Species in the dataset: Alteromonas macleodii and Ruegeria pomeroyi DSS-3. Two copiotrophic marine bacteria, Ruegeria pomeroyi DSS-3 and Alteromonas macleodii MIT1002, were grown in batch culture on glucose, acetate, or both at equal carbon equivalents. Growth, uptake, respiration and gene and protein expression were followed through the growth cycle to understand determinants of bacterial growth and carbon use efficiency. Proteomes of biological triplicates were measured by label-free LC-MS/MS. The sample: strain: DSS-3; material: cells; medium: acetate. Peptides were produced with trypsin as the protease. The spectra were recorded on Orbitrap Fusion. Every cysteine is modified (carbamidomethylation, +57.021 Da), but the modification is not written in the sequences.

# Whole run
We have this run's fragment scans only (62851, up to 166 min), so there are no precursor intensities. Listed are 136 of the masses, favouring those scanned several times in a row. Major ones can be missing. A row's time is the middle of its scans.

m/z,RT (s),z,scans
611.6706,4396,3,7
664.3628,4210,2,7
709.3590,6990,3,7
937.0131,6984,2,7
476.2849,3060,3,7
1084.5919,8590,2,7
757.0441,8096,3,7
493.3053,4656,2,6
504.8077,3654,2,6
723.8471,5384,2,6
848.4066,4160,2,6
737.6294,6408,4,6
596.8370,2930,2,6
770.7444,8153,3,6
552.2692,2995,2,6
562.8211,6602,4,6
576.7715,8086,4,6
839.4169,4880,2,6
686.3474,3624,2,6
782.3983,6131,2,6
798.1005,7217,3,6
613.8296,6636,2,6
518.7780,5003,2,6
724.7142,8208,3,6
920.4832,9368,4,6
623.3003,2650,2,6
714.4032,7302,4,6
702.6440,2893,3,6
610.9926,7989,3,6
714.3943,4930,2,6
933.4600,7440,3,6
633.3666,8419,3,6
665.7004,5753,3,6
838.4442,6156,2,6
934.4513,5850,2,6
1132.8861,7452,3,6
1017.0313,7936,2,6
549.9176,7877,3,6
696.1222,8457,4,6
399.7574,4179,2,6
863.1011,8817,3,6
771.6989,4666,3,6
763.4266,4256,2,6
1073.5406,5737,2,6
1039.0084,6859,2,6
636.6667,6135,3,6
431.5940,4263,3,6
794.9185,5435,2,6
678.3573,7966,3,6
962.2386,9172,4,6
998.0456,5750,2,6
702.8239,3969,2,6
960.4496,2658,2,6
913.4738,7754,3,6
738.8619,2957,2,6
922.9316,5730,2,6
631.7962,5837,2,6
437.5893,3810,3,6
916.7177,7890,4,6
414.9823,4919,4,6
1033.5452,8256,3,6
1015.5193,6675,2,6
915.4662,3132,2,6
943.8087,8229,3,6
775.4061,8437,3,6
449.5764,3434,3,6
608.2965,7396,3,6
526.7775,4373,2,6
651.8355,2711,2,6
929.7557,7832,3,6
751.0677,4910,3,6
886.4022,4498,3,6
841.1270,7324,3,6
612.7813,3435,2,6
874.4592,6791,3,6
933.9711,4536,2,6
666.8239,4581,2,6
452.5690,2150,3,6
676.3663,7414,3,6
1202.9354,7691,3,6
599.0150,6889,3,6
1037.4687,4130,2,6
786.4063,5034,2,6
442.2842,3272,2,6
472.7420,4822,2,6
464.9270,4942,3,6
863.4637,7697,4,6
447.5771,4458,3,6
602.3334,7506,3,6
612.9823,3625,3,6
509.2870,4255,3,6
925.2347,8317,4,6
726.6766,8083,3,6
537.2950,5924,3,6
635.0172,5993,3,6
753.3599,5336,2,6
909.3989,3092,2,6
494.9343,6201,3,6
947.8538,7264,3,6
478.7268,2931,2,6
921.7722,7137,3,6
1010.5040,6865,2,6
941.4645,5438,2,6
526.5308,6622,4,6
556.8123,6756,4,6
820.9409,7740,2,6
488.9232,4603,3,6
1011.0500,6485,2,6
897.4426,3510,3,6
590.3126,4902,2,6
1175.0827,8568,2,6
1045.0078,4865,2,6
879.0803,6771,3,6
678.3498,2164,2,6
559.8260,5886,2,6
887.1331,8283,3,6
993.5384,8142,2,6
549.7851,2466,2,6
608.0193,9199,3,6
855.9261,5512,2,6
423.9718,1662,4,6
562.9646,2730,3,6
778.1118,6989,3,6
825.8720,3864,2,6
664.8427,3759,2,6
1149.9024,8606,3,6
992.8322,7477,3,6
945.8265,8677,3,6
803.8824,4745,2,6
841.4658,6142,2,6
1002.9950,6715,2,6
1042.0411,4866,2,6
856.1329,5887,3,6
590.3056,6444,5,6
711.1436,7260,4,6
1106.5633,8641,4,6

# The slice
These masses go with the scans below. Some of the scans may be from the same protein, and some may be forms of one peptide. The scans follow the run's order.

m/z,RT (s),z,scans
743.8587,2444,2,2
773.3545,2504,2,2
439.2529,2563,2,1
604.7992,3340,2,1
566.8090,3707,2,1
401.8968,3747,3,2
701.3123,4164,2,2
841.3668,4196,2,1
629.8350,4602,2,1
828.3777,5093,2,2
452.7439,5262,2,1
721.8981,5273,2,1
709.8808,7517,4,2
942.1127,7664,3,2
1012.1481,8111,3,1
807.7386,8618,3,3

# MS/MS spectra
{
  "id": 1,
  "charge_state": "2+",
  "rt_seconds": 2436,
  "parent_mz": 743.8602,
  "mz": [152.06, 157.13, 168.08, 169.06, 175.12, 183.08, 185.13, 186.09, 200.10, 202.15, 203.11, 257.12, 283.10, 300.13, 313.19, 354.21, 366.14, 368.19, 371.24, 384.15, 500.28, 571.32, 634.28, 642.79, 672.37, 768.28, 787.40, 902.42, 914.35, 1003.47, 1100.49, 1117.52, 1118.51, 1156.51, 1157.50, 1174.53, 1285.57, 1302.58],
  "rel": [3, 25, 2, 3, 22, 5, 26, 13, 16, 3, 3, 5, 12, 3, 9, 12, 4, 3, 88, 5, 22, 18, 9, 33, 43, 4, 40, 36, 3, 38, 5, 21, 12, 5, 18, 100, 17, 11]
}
Peak annotations: 175.12 -> y1 +R, 371.24 -> y3 +PV, 500.28 -> y4 +E, 571.32 -> y5 +A, 672.37 -> y6 +T, 787.40 -> y7 +D, 902.42 -> y8 +D, 1003.47 -> y9 +T, 1174.53 -> y11 +GN, 1302.58 -> y12 +Q, 185.13 -> b2 +IA, 313.19 -> b3 +Q, 354.21 -> y3-NH3, 1100.49 -> y10-NH3, 1156.51 -> y11-H2O, 1157.50 -> y11-NH3, 1285.57 -> y12-NH3, 642.79 -> y12-H2O++, 157.13 -> a2, 186.09 -> int(QG), 200.10 -> int(AQ), 257.12 -> int(AQG), 300.13 -> int(QGN)
Candidate: IAQGNTDDTAEPVR
Confidence: 0.99
Competing matches: none in contention
Protein: Oligopeptide/dipeptide ABC transporter, periplasmic substrate-binding protein (SPO1647, Q5LSW7)

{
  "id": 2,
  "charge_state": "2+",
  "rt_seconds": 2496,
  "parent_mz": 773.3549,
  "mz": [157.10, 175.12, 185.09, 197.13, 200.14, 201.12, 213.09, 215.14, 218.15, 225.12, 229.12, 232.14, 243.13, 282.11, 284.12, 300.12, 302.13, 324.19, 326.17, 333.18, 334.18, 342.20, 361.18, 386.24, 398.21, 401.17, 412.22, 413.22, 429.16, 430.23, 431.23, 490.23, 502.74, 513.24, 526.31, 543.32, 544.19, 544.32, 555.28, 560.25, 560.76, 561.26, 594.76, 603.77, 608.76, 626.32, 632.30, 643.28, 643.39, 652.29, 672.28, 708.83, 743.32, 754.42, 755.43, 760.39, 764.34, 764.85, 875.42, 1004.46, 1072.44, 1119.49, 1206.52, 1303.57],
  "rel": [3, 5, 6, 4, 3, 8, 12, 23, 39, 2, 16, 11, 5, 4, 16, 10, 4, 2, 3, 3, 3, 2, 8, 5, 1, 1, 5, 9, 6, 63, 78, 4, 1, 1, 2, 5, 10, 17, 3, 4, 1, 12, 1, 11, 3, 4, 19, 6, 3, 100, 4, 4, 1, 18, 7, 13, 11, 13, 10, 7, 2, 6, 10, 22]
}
Peak annotations: 175.12 -> y1 +R, 232.14 -> y2 +G, 361.18 -> y3 +E, 490.23 -> y4 +E, 561.26 -> y5 +A, 632.30 -> y6 +A, 760.39 -> y7 +K, 875.42 -> y8 +D, 1004.46 -> y9 +E, 502.74 -> y9++, 1119.49 -> y10 +D, 560.25 -> y10++, 1206.52 -> y11 +S, 603.77 -> y11++, 1303.57 -> y12 +P, 652.29 -> y12++, 708.83 -> y13++ +L, 243.13 -> b2 +EL, 594.76 -> y11-H2O++, 643.28 -> y12-H2O++, 225.12 -> b2-H2O, 215.14 -> a2, 764.34 -> precursor-H2O++, 764.85 -> precursor-NH3++, 157.10 -> int(PS-CO), 185.09 -> int(PS), 200.14 -> int(KA), 282.11 -> int(PSD-H2O), 300.12 -> int(PSD), 401.17 -> int(AAEE), 429.16 -> int(PSDE), 544.19 -> int(PSDED), 672.28 -> int(PSDEDK)
Candidate: ELPSDEDKAAEEGR
Confidence: 0.99
Competing matches: none in contention
Protein: Nif-specific regulatory protein (ntrX, Q5LRP0)

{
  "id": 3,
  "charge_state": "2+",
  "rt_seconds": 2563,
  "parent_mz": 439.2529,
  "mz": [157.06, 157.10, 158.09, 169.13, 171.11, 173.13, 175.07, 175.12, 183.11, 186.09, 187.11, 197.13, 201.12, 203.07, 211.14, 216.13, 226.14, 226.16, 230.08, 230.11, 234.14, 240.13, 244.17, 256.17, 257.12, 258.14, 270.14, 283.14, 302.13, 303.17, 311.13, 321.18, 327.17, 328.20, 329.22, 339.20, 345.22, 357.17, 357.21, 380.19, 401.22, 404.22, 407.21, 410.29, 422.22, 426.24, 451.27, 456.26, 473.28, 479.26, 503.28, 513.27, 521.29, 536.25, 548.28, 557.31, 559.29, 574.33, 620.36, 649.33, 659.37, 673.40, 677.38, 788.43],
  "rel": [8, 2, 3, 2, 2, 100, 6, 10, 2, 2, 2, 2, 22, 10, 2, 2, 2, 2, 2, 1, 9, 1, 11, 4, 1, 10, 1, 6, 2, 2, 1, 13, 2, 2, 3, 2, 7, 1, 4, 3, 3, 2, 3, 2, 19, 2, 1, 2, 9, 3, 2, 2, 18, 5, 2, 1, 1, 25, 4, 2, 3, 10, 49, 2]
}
Peak annotations: 234.14 -> y2 +SK, 321.18 -> y3 +S, 422.22 -> y4 +T, 521.29 -> y5 +V, 620.36 -> y6 +V, 677.38 -> y7 +G, 201.12 -> b2 +SL, 258.14 -> b3 +G, 357.21 -> b4 +V, 216.13 -> y2-H2O, 303.17 -> y3-H2O, 404.22 -> y4-H2O, 503.28 -> y5-H2O, 659.37 -> y7-H2O, 183.11 -> b2-H2O, 240.13 -> b3-H2O, 339.20 -> b4-H2O, 173.13 -> a2, 329.22 -> a4, 157.06 -> int(SS-H2O), 157.10 -> int(GV), 171.11 -> int(LG), 175.07 -> int(SS), 256.17 -> int(GVV)
Candidate: SLGVVTSSK
Confidence: 0.99
Competing matches: none in contention
Protein: Nif-specific regulatory protein (ntrX, Q5LRP0)
Further peaks fit a co-eluting peptide: GGDLEMTR, charge 2, m/z 439.71; its peaks: 175.12 -> y1, 230.08 -> b3, 407.21 -> y3, 536.25 -> y4, 649.33 -> y5

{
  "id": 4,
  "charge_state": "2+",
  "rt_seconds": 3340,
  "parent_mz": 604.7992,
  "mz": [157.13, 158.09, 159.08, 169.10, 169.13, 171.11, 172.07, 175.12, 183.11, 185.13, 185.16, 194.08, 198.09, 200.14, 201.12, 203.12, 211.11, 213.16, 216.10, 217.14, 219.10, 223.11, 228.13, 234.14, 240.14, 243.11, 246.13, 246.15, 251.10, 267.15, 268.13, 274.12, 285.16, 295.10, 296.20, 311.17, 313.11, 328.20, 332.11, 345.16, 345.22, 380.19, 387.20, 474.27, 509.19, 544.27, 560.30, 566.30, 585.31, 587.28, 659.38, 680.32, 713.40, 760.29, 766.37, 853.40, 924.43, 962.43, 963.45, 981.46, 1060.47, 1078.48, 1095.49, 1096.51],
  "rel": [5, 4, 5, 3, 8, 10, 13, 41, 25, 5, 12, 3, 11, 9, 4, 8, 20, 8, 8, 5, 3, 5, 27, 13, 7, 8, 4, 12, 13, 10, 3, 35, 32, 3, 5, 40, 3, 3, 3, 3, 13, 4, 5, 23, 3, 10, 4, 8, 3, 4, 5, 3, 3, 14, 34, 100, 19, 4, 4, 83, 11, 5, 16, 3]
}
Peak annotations: 175.12 -> y1 +R, 246.15 -> y2 +A, 345.22 -> y3 +V, 474.27 -> y4 +E, 766.37 -> y6 +YE, 853.40 -> y7 +S, 924.43 -> y8 +A, 981.46 -> y9 +G, 1095.49 -> y10 +N, 228.13 -> b2 +LN, 285.16 -> b3 +G, 158.09 -> y1-NH3, 328.20 -> y3-NH3, 585.31 -> y5-H2O, 1078.48 -> y10-NH3, 211.11 -> b2-NH3, 267.15 -> b3-H2O, 268.13 -> b3-NH3, 200.14 -> a2, 159.08 -> int(AS), 171.11 -> int(VA), 172.07 -> int(NG), 198.09 -> int(GAS-H2O), 216.10 -> int(GAS), 223.11 -> int(SY-CO), 243.11 -> int(NGA), 251.10 -> int(SY)
Candidate: LNGASYEEVAR
Confidence: 0.99
Competing matches: none in contention
Protein: Imidazolonepropionase (hutI, Q5LRD9)

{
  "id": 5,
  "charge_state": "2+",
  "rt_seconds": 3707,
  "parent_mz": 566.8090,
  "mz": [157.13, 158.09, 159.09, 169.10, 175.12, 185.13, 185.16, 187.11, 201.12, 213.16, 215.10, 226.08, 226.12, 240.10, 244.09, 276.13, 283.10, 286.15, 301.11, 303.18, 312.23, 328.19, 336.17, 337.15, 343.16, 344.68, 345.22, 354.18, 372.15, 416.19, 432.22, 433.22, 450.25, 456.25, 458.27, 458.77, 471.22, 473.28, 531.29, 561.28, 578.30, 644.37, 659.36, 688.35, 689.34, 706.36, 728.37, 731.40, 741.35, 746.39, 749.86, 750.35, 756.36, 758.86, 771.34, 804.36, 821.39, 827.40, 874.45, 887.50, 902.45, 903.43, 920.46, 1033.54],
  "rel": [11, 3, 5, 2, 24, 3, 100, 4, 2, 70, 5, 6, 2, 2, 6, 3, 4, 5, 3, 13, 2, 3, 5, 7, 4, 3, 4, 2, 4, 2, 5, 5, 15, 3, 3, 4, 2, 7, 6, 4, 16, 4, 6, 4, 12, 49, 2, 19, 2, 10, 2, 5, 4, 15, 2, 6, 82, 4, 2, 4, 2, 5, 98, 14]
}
Peak annotations: 175.12 -> y1 +R, 303.18 -> y2 +Q, 450.25 -> y3 +F, 578.30 -> y4 +Q, 706.36 -> y5 +Q, 821.39 -> y6 +D, 920.46 -> y7 +V, 1033.54 -> y8 +L, 213.16 -> b2 +VL, 312.23 -> b3 +V, 158.09 -> y1-NH3, 286.15 -> y2-NH3, 433.22 -> y3-NH3, 561.28 -> y4-NH3, 689.34 -> y5-NH3, 804.36 -> y6-NH3, 902.45 -> y7-H2O, 903.43 -> y7-NH3, 185.16 -> a2, 187.11 -> int(VD-CO), 215.10 -> int(VD), 244.09 -> int(DQ), 276.13 -> int(QF), 328.19 -> int(LVD), 343.16 -> int(VDQ), 372.15 -> int(DQQ), 471.22 -> int(VDQQ)
Candidate: VLVDQQFQR
Confidence: 0.99
Competing matches: none in contention
Protein: Nif-specific regulatory protein (ntrX, Q5LRP0)
Further peaks fit a co-eluting peptide: ALGNRDEAQSWQAVR, charge 3, m/z 567.62; its peaks: 345.22 -> y3, 473.28 -> y4, 659.36 -> y5, 746.39 -> y6, 756.36 -> b7, 827.40 -> b8, 874.45 -> y7

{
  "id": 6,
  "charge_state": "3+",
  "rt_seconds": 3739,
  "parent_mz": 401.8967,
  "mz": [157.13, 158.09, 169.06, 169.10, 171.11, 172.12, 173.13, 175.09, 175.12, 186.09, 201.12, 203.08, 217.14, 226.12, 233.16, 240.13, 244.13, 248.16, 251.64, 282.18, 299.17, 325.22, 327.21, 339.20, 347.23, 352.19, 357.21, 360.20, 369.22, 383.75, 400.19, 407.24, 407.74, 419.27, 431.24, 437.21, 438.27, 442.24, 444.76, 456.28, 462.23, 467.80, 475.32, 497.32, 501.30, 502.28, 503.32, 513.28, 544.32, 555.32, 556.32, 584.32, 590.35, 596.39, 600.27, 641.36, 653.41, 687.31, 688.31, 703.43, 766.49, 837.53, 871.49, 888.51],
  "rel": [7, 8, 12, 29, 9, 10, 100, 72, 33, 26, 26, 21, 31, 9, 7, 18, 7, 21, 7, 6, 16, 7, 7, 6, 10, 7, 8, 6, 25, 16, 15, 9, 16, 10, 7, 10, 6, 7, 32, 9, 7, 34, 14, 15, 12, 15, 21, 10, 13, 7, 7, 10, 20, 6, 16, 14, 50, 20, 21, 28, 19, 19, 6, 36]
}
Peak annotations: 248.16 -> y2 +TK, 347.23 -> y3 +V, 475.32 -> y4 +K, 590.35 -> y5 +D, 703.43 -> y6 +L, 888.51 -> y8 +GQ, 444.76 -> y8++, 501.30 -> y9++ +I, 203.08 -> b2 +AM, 407.24 -> y7-H2O++, 407.74 -> y7-NH3++, 871.49 -> y8-NH3, 175.09 -> a2, 299.17 -> int(IGQ), 357.21 -> int(LDK), 456.28 -> int(LDKV)
Candidate: AMIGQLDKVTK
Confidence: 0.99
Competing matches: none in contention
Protein: Nif-specific regulatory protein (ntrX, Q5LRP0)
Further peaks fit a co-eluting peptide: SIAPAIGVKPPR, charge 3, m/z 402.58; its peaks: 175.12 -> y1, 201.12 -> b2, 369.22 -> y3, 497.32 -> y4, 596.39 -> y5, 653.41 -> y6, 766.49 -> y7, 837.53 -> y8

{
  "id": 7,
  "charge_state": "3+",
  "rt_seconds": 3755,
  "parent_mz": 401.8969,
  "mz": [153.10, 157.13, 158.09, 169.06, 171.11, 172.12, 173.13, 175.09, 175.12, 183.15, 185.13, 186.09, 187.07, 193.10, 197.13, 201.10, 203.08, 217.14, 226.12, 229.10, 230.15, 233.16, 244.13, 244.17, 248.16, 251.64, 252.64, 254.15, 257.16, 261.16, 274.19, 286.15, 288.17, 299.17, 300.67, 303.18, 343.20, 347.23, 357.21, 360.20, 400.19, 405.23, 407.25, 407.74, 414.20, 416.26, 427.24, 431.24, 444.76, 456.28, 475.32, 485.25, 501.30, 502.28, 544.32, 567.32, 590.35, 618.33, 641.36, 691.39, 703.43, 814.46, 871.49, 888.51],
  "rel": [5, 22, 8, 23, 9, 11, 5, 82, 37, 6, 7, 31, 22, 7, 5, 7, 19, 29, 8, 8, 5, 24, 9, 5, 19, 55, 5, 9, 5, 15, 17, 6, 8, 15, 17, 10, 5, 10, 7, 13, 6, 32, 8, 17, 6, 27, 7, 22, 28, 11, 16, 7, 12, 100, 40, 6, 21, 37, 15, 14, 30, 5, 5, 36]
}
The same precursor as scan 6 and at about the same time. The peaks in common include that scan's y2, y3, y4, y5, y6, y8, y8++ and y9++.
Peak annotations: 248.16 -> y2 +TK, 347.23 -> y3 +V, 475.32 -> y4 +K, 590.35 -> y5 +D, 703.43 -> y6 +L, 888.51 -> y8 +GQ, 444.76 -> y8++, 501.30 -> y9++ +I, 203.08 -> b2 +AM, 230.15 -> y2-H2O, 814.46 -> y7-NH3, 407.25 -> y7-H2O++, 407.74 -> y7-NH3++, 871.49 -> y8-NH3, 175.09 -> a2, 288.17 -> a3, 299.17 -> int(IGQ), 357.21 -> int(LDK), 414.20 -> int(GQLD), 456.28 -> int(LDKV)
Candidate: AMIGQLDKVTK
Confidence: 0.99
Competing matches: none in contention
Protein: Nif-specific regulatory protein (ntrX, Q5LRP0)

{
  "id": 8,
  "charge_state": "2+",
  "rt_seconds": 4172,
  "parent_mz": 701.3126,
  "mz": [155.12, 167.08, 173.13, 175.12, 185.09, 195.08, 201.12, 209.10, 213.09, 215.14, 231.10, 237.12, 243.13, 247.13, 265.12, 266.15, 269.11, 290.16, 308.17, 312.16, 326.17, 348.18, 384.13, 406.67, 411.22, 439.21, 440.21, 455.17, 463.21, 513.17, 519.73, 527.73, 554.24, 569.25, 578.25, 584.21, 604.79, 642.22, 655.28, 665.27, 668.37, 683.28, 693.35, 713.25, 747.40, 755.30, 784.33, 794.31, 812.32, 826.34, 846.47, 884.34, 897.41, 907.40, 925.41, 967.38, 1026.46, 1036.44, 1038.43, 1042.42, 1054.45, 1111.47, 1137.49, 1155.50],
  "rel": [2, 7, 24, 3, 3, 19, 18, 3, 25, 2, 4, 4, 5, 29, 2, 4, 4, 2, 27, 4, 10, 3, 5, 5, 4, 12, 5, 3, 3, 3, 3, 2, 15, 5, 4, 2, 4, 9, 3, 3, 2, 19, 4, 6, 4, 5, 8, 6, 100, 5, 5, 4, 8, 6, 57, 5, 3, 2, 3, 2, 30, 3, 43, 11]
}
Peak annotations: 247.13 -> y2 +VE, 348.18 -> y3 +T, 308.17 -> b3 +VAH, 439.21 -> b4 +M, 554.24 -> b5 +D, 683.28 -> b6 +E, 812.32 -> b7 +E, 406.67 -> b7++, 925.41 -> b8 +I, 463.21 -> b8++, 1054.45 -> b9 +E, 527.73 -> b9++, 1155.50 -> b10 +T, 578.25 -> b10++, 290.16 -> b3-H2O, 665.27 -> b6-H2O, 794.31 -> b7-H2O, 907.40 -> b8-H2O, 1036.44 -> b9-H2O, 1137.49 -> b10-H2O, 569.25 -> b10-H2O++, 411.22 -> a4, 655.28 -> a6, 784.33 -> a7, 897.41 -> a8, 1026.46 -> a9, 173.13 -> int(TV-CO), 201.12 -> int(TV), 209.10 -> int(AH), 213.09 -> int(ET-H2O), 215.14 -> int(EI-CO), 231.10 -> int(ET), 243.13 -> int(EI), 269.11 -> int(HM), 384.13 -> int(HMD), 455.17 -> int(AHMD), 513.17 -> int(HMDE)
Candidate: VAHMDEEIETVE
Confidence: 0.99
Competing matches: none in contention
Protein: Nif-specific regulatory protein (ntrX, Q5LRP0)

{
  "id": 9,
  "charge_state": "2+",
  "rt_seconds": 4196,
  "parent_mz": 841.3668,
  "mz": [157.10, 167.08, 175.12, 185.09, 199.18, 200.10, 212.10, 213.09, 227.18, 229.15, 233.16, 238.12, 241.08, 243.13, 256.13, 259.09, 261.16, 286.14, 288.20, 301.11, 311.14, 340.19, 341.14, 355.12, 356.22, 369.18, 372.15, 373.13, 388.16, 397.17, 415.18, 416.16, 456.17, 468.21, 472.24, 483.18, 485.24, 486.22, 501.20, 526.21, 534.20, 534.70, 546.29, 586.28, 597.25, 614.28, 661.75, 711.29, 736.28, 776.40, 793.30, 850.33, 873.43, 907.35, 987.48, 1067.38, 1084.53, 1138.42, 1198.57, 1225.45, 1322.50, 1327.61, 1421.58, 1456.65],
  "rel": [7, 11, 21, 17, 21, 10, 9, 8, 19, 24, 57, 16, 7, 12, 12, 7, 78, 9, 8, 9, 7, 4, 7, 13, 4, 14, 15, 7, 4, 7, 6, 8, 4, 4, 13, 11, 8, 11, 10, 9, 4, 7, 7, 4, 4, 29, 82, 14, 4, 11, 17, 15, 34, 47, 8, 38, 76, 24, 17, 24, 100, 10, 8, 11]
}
Peak annotations: no assignments
Candidate: unassigned

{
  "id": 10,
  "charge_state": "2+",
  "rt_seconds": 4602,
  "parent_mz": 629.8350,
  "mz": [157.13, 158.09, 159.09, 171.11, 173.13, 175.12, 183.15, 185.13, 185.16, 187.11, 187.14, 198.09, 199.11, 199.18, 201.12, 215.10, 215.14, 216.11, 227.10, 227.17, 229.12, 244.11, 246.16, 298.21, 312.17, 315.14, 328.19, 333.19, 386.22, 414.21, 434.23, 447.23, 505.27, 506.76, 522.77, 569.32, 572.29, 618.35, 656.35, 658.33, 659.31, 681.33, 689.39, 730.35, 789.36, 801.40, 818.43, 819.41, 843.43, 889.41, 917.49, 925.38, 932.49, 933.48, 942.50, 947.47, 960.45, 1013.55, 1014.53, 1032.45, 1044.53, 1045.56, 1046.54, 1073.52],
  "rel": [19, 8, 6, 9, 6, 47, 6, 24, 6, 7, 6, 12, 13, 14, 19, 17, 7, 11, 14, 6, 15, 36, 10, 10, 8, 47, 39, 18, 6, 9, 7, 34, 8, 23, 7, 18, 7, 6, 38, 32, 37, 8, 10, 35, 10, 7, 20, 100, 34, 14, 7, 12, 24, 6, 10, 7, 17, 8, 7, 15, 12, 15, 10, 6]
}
Peak annotations: 175.12 -> y1 +R, 434.23 -> y4 +GTT, 505.27 -> y5 +A, 618.35 -> y6 +L, 689.39 -> y7 +A, 818.43 -> y8 +E, 947.47 -> y9 +E, 1044.53 -> y10 +P, 522.77 -> y10++, 215.14 -> b2 +LT, 158.09 -> y1-NH3, 801.40 -> y8-NH3, 187.14 -> a2
Candidate: LTPEEALAGTTR
Confidence: 0.90
Competing matches: none in contention
Protein: Imidazolonepropionase (hutI, Q5LRD9)
Further peaks fit a co-eluting peptide: VDLIYSGLSHR, charge 2, m/z 630.34; its peaks: 215.10 -> b2, 328.19 -> b3, 569.32 -> y5, 656.35 -> y6, 819.41 -> y7, 932.49 -> y8

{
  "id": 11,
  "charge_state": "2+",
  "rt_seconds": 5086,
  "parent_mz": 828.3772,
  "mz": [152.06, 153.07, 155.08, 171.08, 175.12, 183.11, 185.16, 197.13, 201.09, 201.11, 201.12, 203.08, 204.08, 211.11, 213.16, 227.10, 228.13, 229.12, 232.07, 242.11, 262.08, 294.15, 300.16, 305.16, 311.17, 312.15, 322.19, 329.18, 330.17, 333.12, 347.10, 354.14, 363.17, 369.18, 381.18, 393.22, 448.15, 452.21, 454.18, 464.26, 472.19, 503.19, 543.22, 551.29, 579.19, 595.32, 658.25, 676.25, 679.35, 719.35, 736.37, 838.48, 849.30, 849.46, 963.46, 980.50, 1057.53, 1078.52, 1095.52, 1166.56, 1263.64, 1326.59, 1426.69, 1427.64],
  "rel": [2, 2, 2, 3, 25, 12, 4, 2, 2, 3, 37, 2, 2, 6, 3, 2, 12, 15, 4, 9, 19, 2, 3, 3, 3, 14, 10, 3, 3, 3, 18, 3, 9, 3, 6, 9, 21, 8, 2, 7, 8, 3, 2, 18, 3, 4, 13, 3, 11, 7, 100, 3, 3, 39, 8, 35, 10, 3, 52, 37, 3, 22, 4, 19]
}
Peak annotations: 175.12 -> y1 +R, 322.19 -> y2 +F, 393.22 -> y3 +A, 464.26 -> y4 +A, 551.29 -> y5 +S, 679.35 -> y6 +Q, 736.37 -> y7 +G, 849.46 -> y8 +I, 980.50 -> y9 +M, 1095.52 -> y10 +D, 1166.56 -> y11 +A, 1326.59 -> y12 +C, 1427.64 -> y13 +T, 229.12 -> b2 +EV, 330.17 -> b3 +T, 676.25 -> b6 +CAD, 305.16 -> y2-NH3, 719.35 -> y7-NH3, 211.11 -> b2-H2O, 312.15 -> b3-H2O, 472.19 -> b4-H2O, 543.22 -> b5-H2O, 658.25 -> b6-H2O, 201.12 -> a2, 204.08 -> int(CA-CO), 232.07 -> int(CA), 262.08 -> int(TC), 333.12 -> int(TCA), 347.10 -> int(CAD), 448.15 -> int(TCAD)
Candidate: EVTCADMIGQSAAFR
Confidence: 0.99
Competing matches: none in contention
Protein: Nif-specific regulatory protein (ntrX, Q5LRP0)

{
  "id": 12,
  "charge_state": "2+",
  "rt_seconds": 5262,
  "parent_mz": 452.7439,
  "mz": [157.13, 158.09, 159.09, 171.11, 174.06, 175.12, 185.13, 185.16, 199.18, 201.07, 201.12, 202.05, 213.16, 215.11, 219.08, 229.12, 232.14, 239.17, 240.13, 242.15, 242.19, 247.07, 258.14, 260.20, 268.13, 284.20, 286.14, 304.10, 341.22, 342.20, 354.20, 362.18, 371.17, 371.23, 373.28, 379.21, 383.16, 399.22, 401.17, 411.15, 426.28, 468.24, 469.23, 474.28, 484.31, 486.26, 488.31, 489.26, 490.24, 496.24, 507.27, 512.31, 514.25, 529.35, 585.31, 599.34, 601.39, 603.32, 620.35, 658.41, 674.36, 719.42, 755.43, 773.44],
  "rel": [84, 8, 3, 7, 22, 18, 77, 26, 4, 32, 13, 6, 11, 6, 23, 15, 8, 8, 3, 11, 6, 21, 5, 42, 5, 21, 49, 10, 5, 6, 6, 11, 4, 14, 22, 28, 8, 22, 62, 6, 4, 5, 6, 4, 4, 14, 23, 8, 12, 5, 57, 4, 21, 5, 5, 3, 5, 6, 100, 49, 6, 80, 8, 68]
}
Peak annotations: 260.20 -> y2 +LK, 373.28 -> y3 +I, 488.31 -> y4 +D, 601.39 -> y5 +I, 658.41 -> y6 +G, 773.44 -> y7 +D, 247.07 -> b2 +MD, 304.10 -> b3 +G, 242.19 -> y2-H2O, 755.43 -> y7-H2O, 219.08 -> a2, 286.14 -> int(DGI), 342.20 -> int(IDI), 399.22 -> int(GIDI), 401.17 -> int(DGID)
Candidate: MDGIDILK
Confidence: 0.99
Competing matches: none in contention
Protein: Nif-specific regulatory protein (ntrX, Q5LRP0)
Further peaks fit a co-eluting peptide: ALVLQFGR, charge 2, m/z 452.27; its peaks: 175.12 -> y1, 185.13 -> b2, 232.14 -> y2, 284.20 -> b3, 379.21 -> y3, 507.27 -> y4, 620.35 -> y5, 719.42 -> y6

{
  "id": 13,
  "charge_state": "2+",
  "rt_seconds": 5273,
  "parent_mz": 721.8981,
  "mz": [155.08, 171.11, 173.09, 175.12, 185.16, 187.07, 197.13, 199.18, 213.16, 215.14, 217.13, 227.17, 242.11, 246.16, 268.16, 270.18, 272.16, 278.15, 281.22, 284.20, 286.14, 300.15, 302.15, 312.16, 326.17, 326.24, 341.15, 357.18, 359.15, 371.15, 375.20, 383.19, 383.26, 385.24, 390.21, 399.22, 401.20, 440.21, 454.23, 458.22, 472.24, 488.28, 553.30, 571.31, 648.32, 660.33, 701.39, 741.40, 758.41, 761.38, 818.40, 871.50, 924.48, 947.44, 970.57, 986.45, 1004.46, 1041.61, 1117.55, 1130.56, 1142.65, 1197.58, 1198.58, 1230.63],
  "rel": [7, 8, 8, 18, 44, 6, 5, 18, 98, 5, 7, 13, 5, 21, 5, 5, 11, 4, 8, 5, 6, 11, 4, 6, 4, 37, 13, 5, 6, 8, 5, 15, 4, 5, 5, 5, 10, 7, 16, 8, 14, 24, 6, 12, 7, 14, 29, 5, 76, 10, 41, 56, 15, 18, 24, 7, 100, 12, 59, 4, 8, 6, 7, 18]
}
Peak annotations: 175.12 -> y1 +R, 246.16 -> y2 +A, 375.20 -> y3 +E, 488.28 -> y4 +I, 660.33 -> y6 +GD, 761.38 -> y7 +T, 818.40 -> y8 +G, 947.44 -> y9 +E, 1004.46 -> y10 +G, 1117.55 -> y11 +L, 1230.63 -> y12 +I, 213.16 -> b2 +VL, 326.24 -> b3 +I, 986.45 -> y10-H2O, 185.16 -> a2, 171.11 -> int(LG), 199.18 -> int(LI-CO), 227.17 -> int(LI), 284.20 -> int(ILG), 286.14 -> int(GDI), 357.18 -> int(LGEG)
Candidate: VLILGEGTGDIEAR
Confidence: 0.99
Competing matches: none in contention
Protein: Nif-specific regulatory protein (ntrX, Q5LRP0)
Further peaks fit a co-eluting peptide: ADITAVIGPTISQR, charge 2, m/z 721.40; its peaks: 187.07 -> b2, 300.15 -> b3, 390.21 -> y3, 401.20 -> b4, 472.24 -> b5, 571.31 -> b6, 701.39 -> y6, 758.41 -> y7, 871.50 -> y8, 970.57 -> y9, 1142.65 -> y11

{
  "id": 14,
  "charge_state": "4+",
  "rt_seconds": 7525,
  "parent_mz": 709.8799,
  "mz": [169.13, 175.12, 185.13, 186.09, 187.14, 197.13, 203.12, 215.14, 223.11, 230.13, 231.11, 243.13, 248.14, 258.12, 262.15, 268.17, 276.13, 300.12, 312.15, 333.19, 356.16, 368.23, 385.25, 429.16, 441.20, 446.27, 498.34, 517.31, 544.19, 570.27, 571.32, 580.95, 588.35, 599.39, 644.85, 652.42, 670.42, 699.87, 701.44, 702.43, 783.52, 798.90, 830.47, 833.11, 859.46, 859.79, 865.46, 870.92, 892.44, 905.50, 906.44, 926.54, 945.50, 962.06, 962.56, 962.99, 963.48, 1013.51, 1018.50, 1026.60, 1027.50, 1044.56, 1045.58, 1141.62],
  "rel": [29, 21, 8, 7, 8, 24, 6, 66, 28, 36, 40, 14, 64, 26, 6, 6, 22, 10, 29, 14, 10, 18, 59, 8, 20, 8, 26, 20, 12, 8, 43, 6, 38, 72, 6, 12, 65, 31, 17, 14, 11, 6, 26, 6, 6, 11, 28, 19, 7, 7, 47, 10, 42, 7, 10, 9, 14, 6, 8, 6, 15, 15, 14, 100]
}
Peak annotations: 175.12 -> y1 +R, 385.25 -> y3 +PL, 498.34 -> y4 +L, 599.39 -> y5 +T, 670.42 -> y6 +A, 783.52 -> y7 +L, 926.54 -> y18++, 962.06 -> y19++ +A, 833.11 -> y24+++, 865.46 -> y25+++ +P, 243.13 -> b2 +EL, 963.48 -> b18++, 1027.50 -> b20++ +GA, 368.23 -> y3-NH3, 652.42 -> y6-H2O, 1018.50 -> b20-H2O++, 215.14 -> a2, 300.12 -> int(PSD), 429.16 -> int(PSDE), 544.19 -> int(PSDED), 962.56 -> y19++ isotope
Candidate: ELPSDEDKAAEEGRVVLSGALATLPLR
Confidence: 0.90
Competing matches: none in contention
Protein: Nif-specific regulatory protein (ntrX, Q5LRP0)

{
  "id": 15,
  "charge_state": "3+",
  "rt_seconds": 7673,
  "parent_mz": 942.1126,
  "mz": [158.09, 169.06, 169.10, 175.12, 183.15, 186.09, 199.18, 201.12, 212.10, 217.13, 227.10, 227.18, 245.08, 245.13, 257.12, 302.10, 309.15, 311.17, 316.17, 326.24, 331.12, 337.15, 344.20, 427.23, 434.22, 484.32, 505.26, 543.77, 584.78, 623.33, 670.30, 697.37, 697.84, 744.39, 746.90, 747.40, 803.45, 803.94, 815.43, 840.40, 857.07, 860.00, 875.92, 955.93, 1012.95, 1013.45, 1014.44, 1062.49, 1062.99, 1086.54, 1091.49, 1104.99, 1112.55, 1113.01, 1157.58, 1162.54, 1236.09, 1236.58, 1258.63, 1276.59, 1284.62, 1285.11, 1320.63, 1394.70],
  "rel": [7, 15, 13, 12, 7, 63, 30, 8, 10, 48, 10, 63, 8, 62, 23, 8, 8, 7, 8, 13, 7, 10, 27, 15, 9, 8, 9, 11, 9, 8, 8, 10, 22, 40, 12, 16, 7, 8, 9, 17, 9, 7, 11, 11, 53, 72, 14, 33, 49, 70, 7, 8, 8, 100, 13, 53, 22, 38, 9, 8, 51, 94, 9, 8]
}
Peak annotations: 175.12 -> y1 +R, 623.33 -> y5, 584.78 -> y9++, 697.84 -> y11++ +PE, 840.40 -> y14++ +GVE, 875.92 -> y15++ +A, 955.93 -> y16++ +C, 1012.95 -> y17++ +N, 1062.49 -> y18++ +V, 1113.01 -> y19++ +T, 1162.54 -> y20++ +V, 186.09 -> b2 +AN, 257.12 -> b3 +A, 169.06 -> b2-NH3, 337.15 -> b4-NH3, 158.09 -> a2, 316.17 -> int(APF), 344.20 -> int(PFV), 1013.45 -> y17++ isotope, 1062.99 -> y18++ isotope
Candidate: ANAPFVTVNCAGVEPERMEEMLFGR
Confidence: 0.99
Competing matches: none in contention
Protein: Nif-specific regulatory protein (ntrX, Q5LRP0)

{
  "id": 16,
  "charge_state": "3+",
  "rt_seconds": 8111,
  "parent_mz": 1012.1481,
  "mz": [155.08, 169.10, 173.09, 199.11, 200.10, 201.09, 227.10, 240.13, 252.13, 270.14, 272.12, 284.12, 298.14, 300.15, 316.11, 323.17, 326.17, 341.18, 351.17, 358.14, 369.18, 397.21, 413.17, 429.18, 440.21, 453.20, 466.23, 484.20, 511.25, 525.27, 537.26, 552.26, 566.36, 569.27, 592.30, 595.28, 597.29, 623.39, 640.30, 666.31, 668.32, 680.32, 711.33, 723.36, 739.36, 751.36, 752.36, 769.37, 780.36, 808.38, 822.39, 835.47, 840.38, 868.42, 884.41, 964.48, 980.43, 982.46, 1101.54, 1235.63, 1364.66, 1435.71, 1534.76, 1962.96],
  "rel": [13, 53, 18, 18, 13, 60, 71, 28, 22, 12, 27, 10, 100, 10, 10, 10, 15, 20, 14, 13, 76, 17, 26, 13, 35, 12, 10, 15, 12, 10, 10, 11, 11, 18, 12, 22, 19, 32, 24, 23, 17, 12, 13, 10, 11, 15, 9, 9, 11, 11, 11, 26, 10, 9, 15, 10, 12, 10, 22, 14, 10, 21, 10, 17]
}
Peak annotations: no assignments
Candidate: unassigned

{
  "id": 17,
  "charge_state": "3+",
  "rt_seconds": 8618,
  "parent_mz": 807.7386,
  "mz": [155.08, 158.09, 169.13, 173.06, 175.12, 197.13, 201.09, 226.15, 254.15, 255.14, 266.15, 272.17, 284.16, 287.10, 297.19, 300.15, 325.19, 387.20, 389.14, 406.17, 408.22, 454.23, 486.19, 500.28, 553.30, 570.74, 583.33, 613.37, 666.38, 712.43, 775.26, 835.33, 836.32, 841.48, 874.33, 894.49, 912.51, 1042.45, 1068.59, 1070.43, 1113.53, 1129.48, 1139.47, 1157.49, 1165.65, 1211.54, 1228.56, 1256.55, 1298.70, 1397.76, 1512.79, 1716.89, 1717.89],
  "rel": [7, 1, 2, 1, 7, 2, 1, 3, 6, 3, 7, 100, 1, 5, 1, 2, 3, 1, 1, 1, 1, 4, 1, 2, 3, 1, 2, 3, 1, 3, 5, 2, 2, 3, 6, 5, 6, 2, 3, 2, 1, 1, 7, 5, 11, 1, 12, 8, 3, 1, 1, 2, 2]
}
Peak annotations: no assignments
Candidate: unknown

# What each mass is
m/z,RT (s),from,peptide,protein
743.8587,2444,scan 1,IAQGNTDDTAEPVR,"Oligopeptide/dipeptide ABC transporter, periplasmic substrate-binding protein (Q5LSW7)"
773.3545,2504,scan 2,ELPSDEDKAAEEGR,ntrX
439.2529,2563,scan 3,SLGVVTSSK,ntrX
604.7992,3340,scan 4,LNGASYEEVAR,hutI
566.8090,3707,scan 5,VLVDQQFQR,ntrX
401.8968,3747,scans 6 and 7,AMIGQLDKVTK,ntrX
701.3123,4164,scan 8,VAHMDEEIETVE,ntrX
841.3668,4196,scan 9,unassigned,-
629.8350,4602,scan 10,LTPEEALAGTTR,hutI
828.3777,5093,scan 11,EVTCADMIGQSAAFR,ntrX
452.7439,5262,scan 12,MDGIDILK,ntrX
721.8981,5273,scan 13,VLILGEGTGDIEAR,ntrX
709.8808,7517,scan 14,ELPSDEDKAAEEGRVVLSGALATLPLR,ntrX
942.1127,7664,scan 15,ANAPFVTVNCAGVEPERMEEMLFGR,ntrX
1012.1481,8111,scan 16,unassigned,-
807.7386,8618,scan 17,unassigned,-

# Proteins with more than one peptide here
- Scans 2, 3, 5, 6, 7, 8, 11, 12, 13, 14 and 15: 10 peptides of Nif-specific regulatory protein (ntrX, Q5LRP0). These scans cover residues 60-67, 135-160, 189-213, 252-260, 364-404, 446-454 and 459-470 of its 470 residues.
- Scans 4 and 10: 2 peptides of Imidazolonepropionase (hutI, Q5LRD9). These scans cover residues 87-97 and 339-350 of its 401 residues.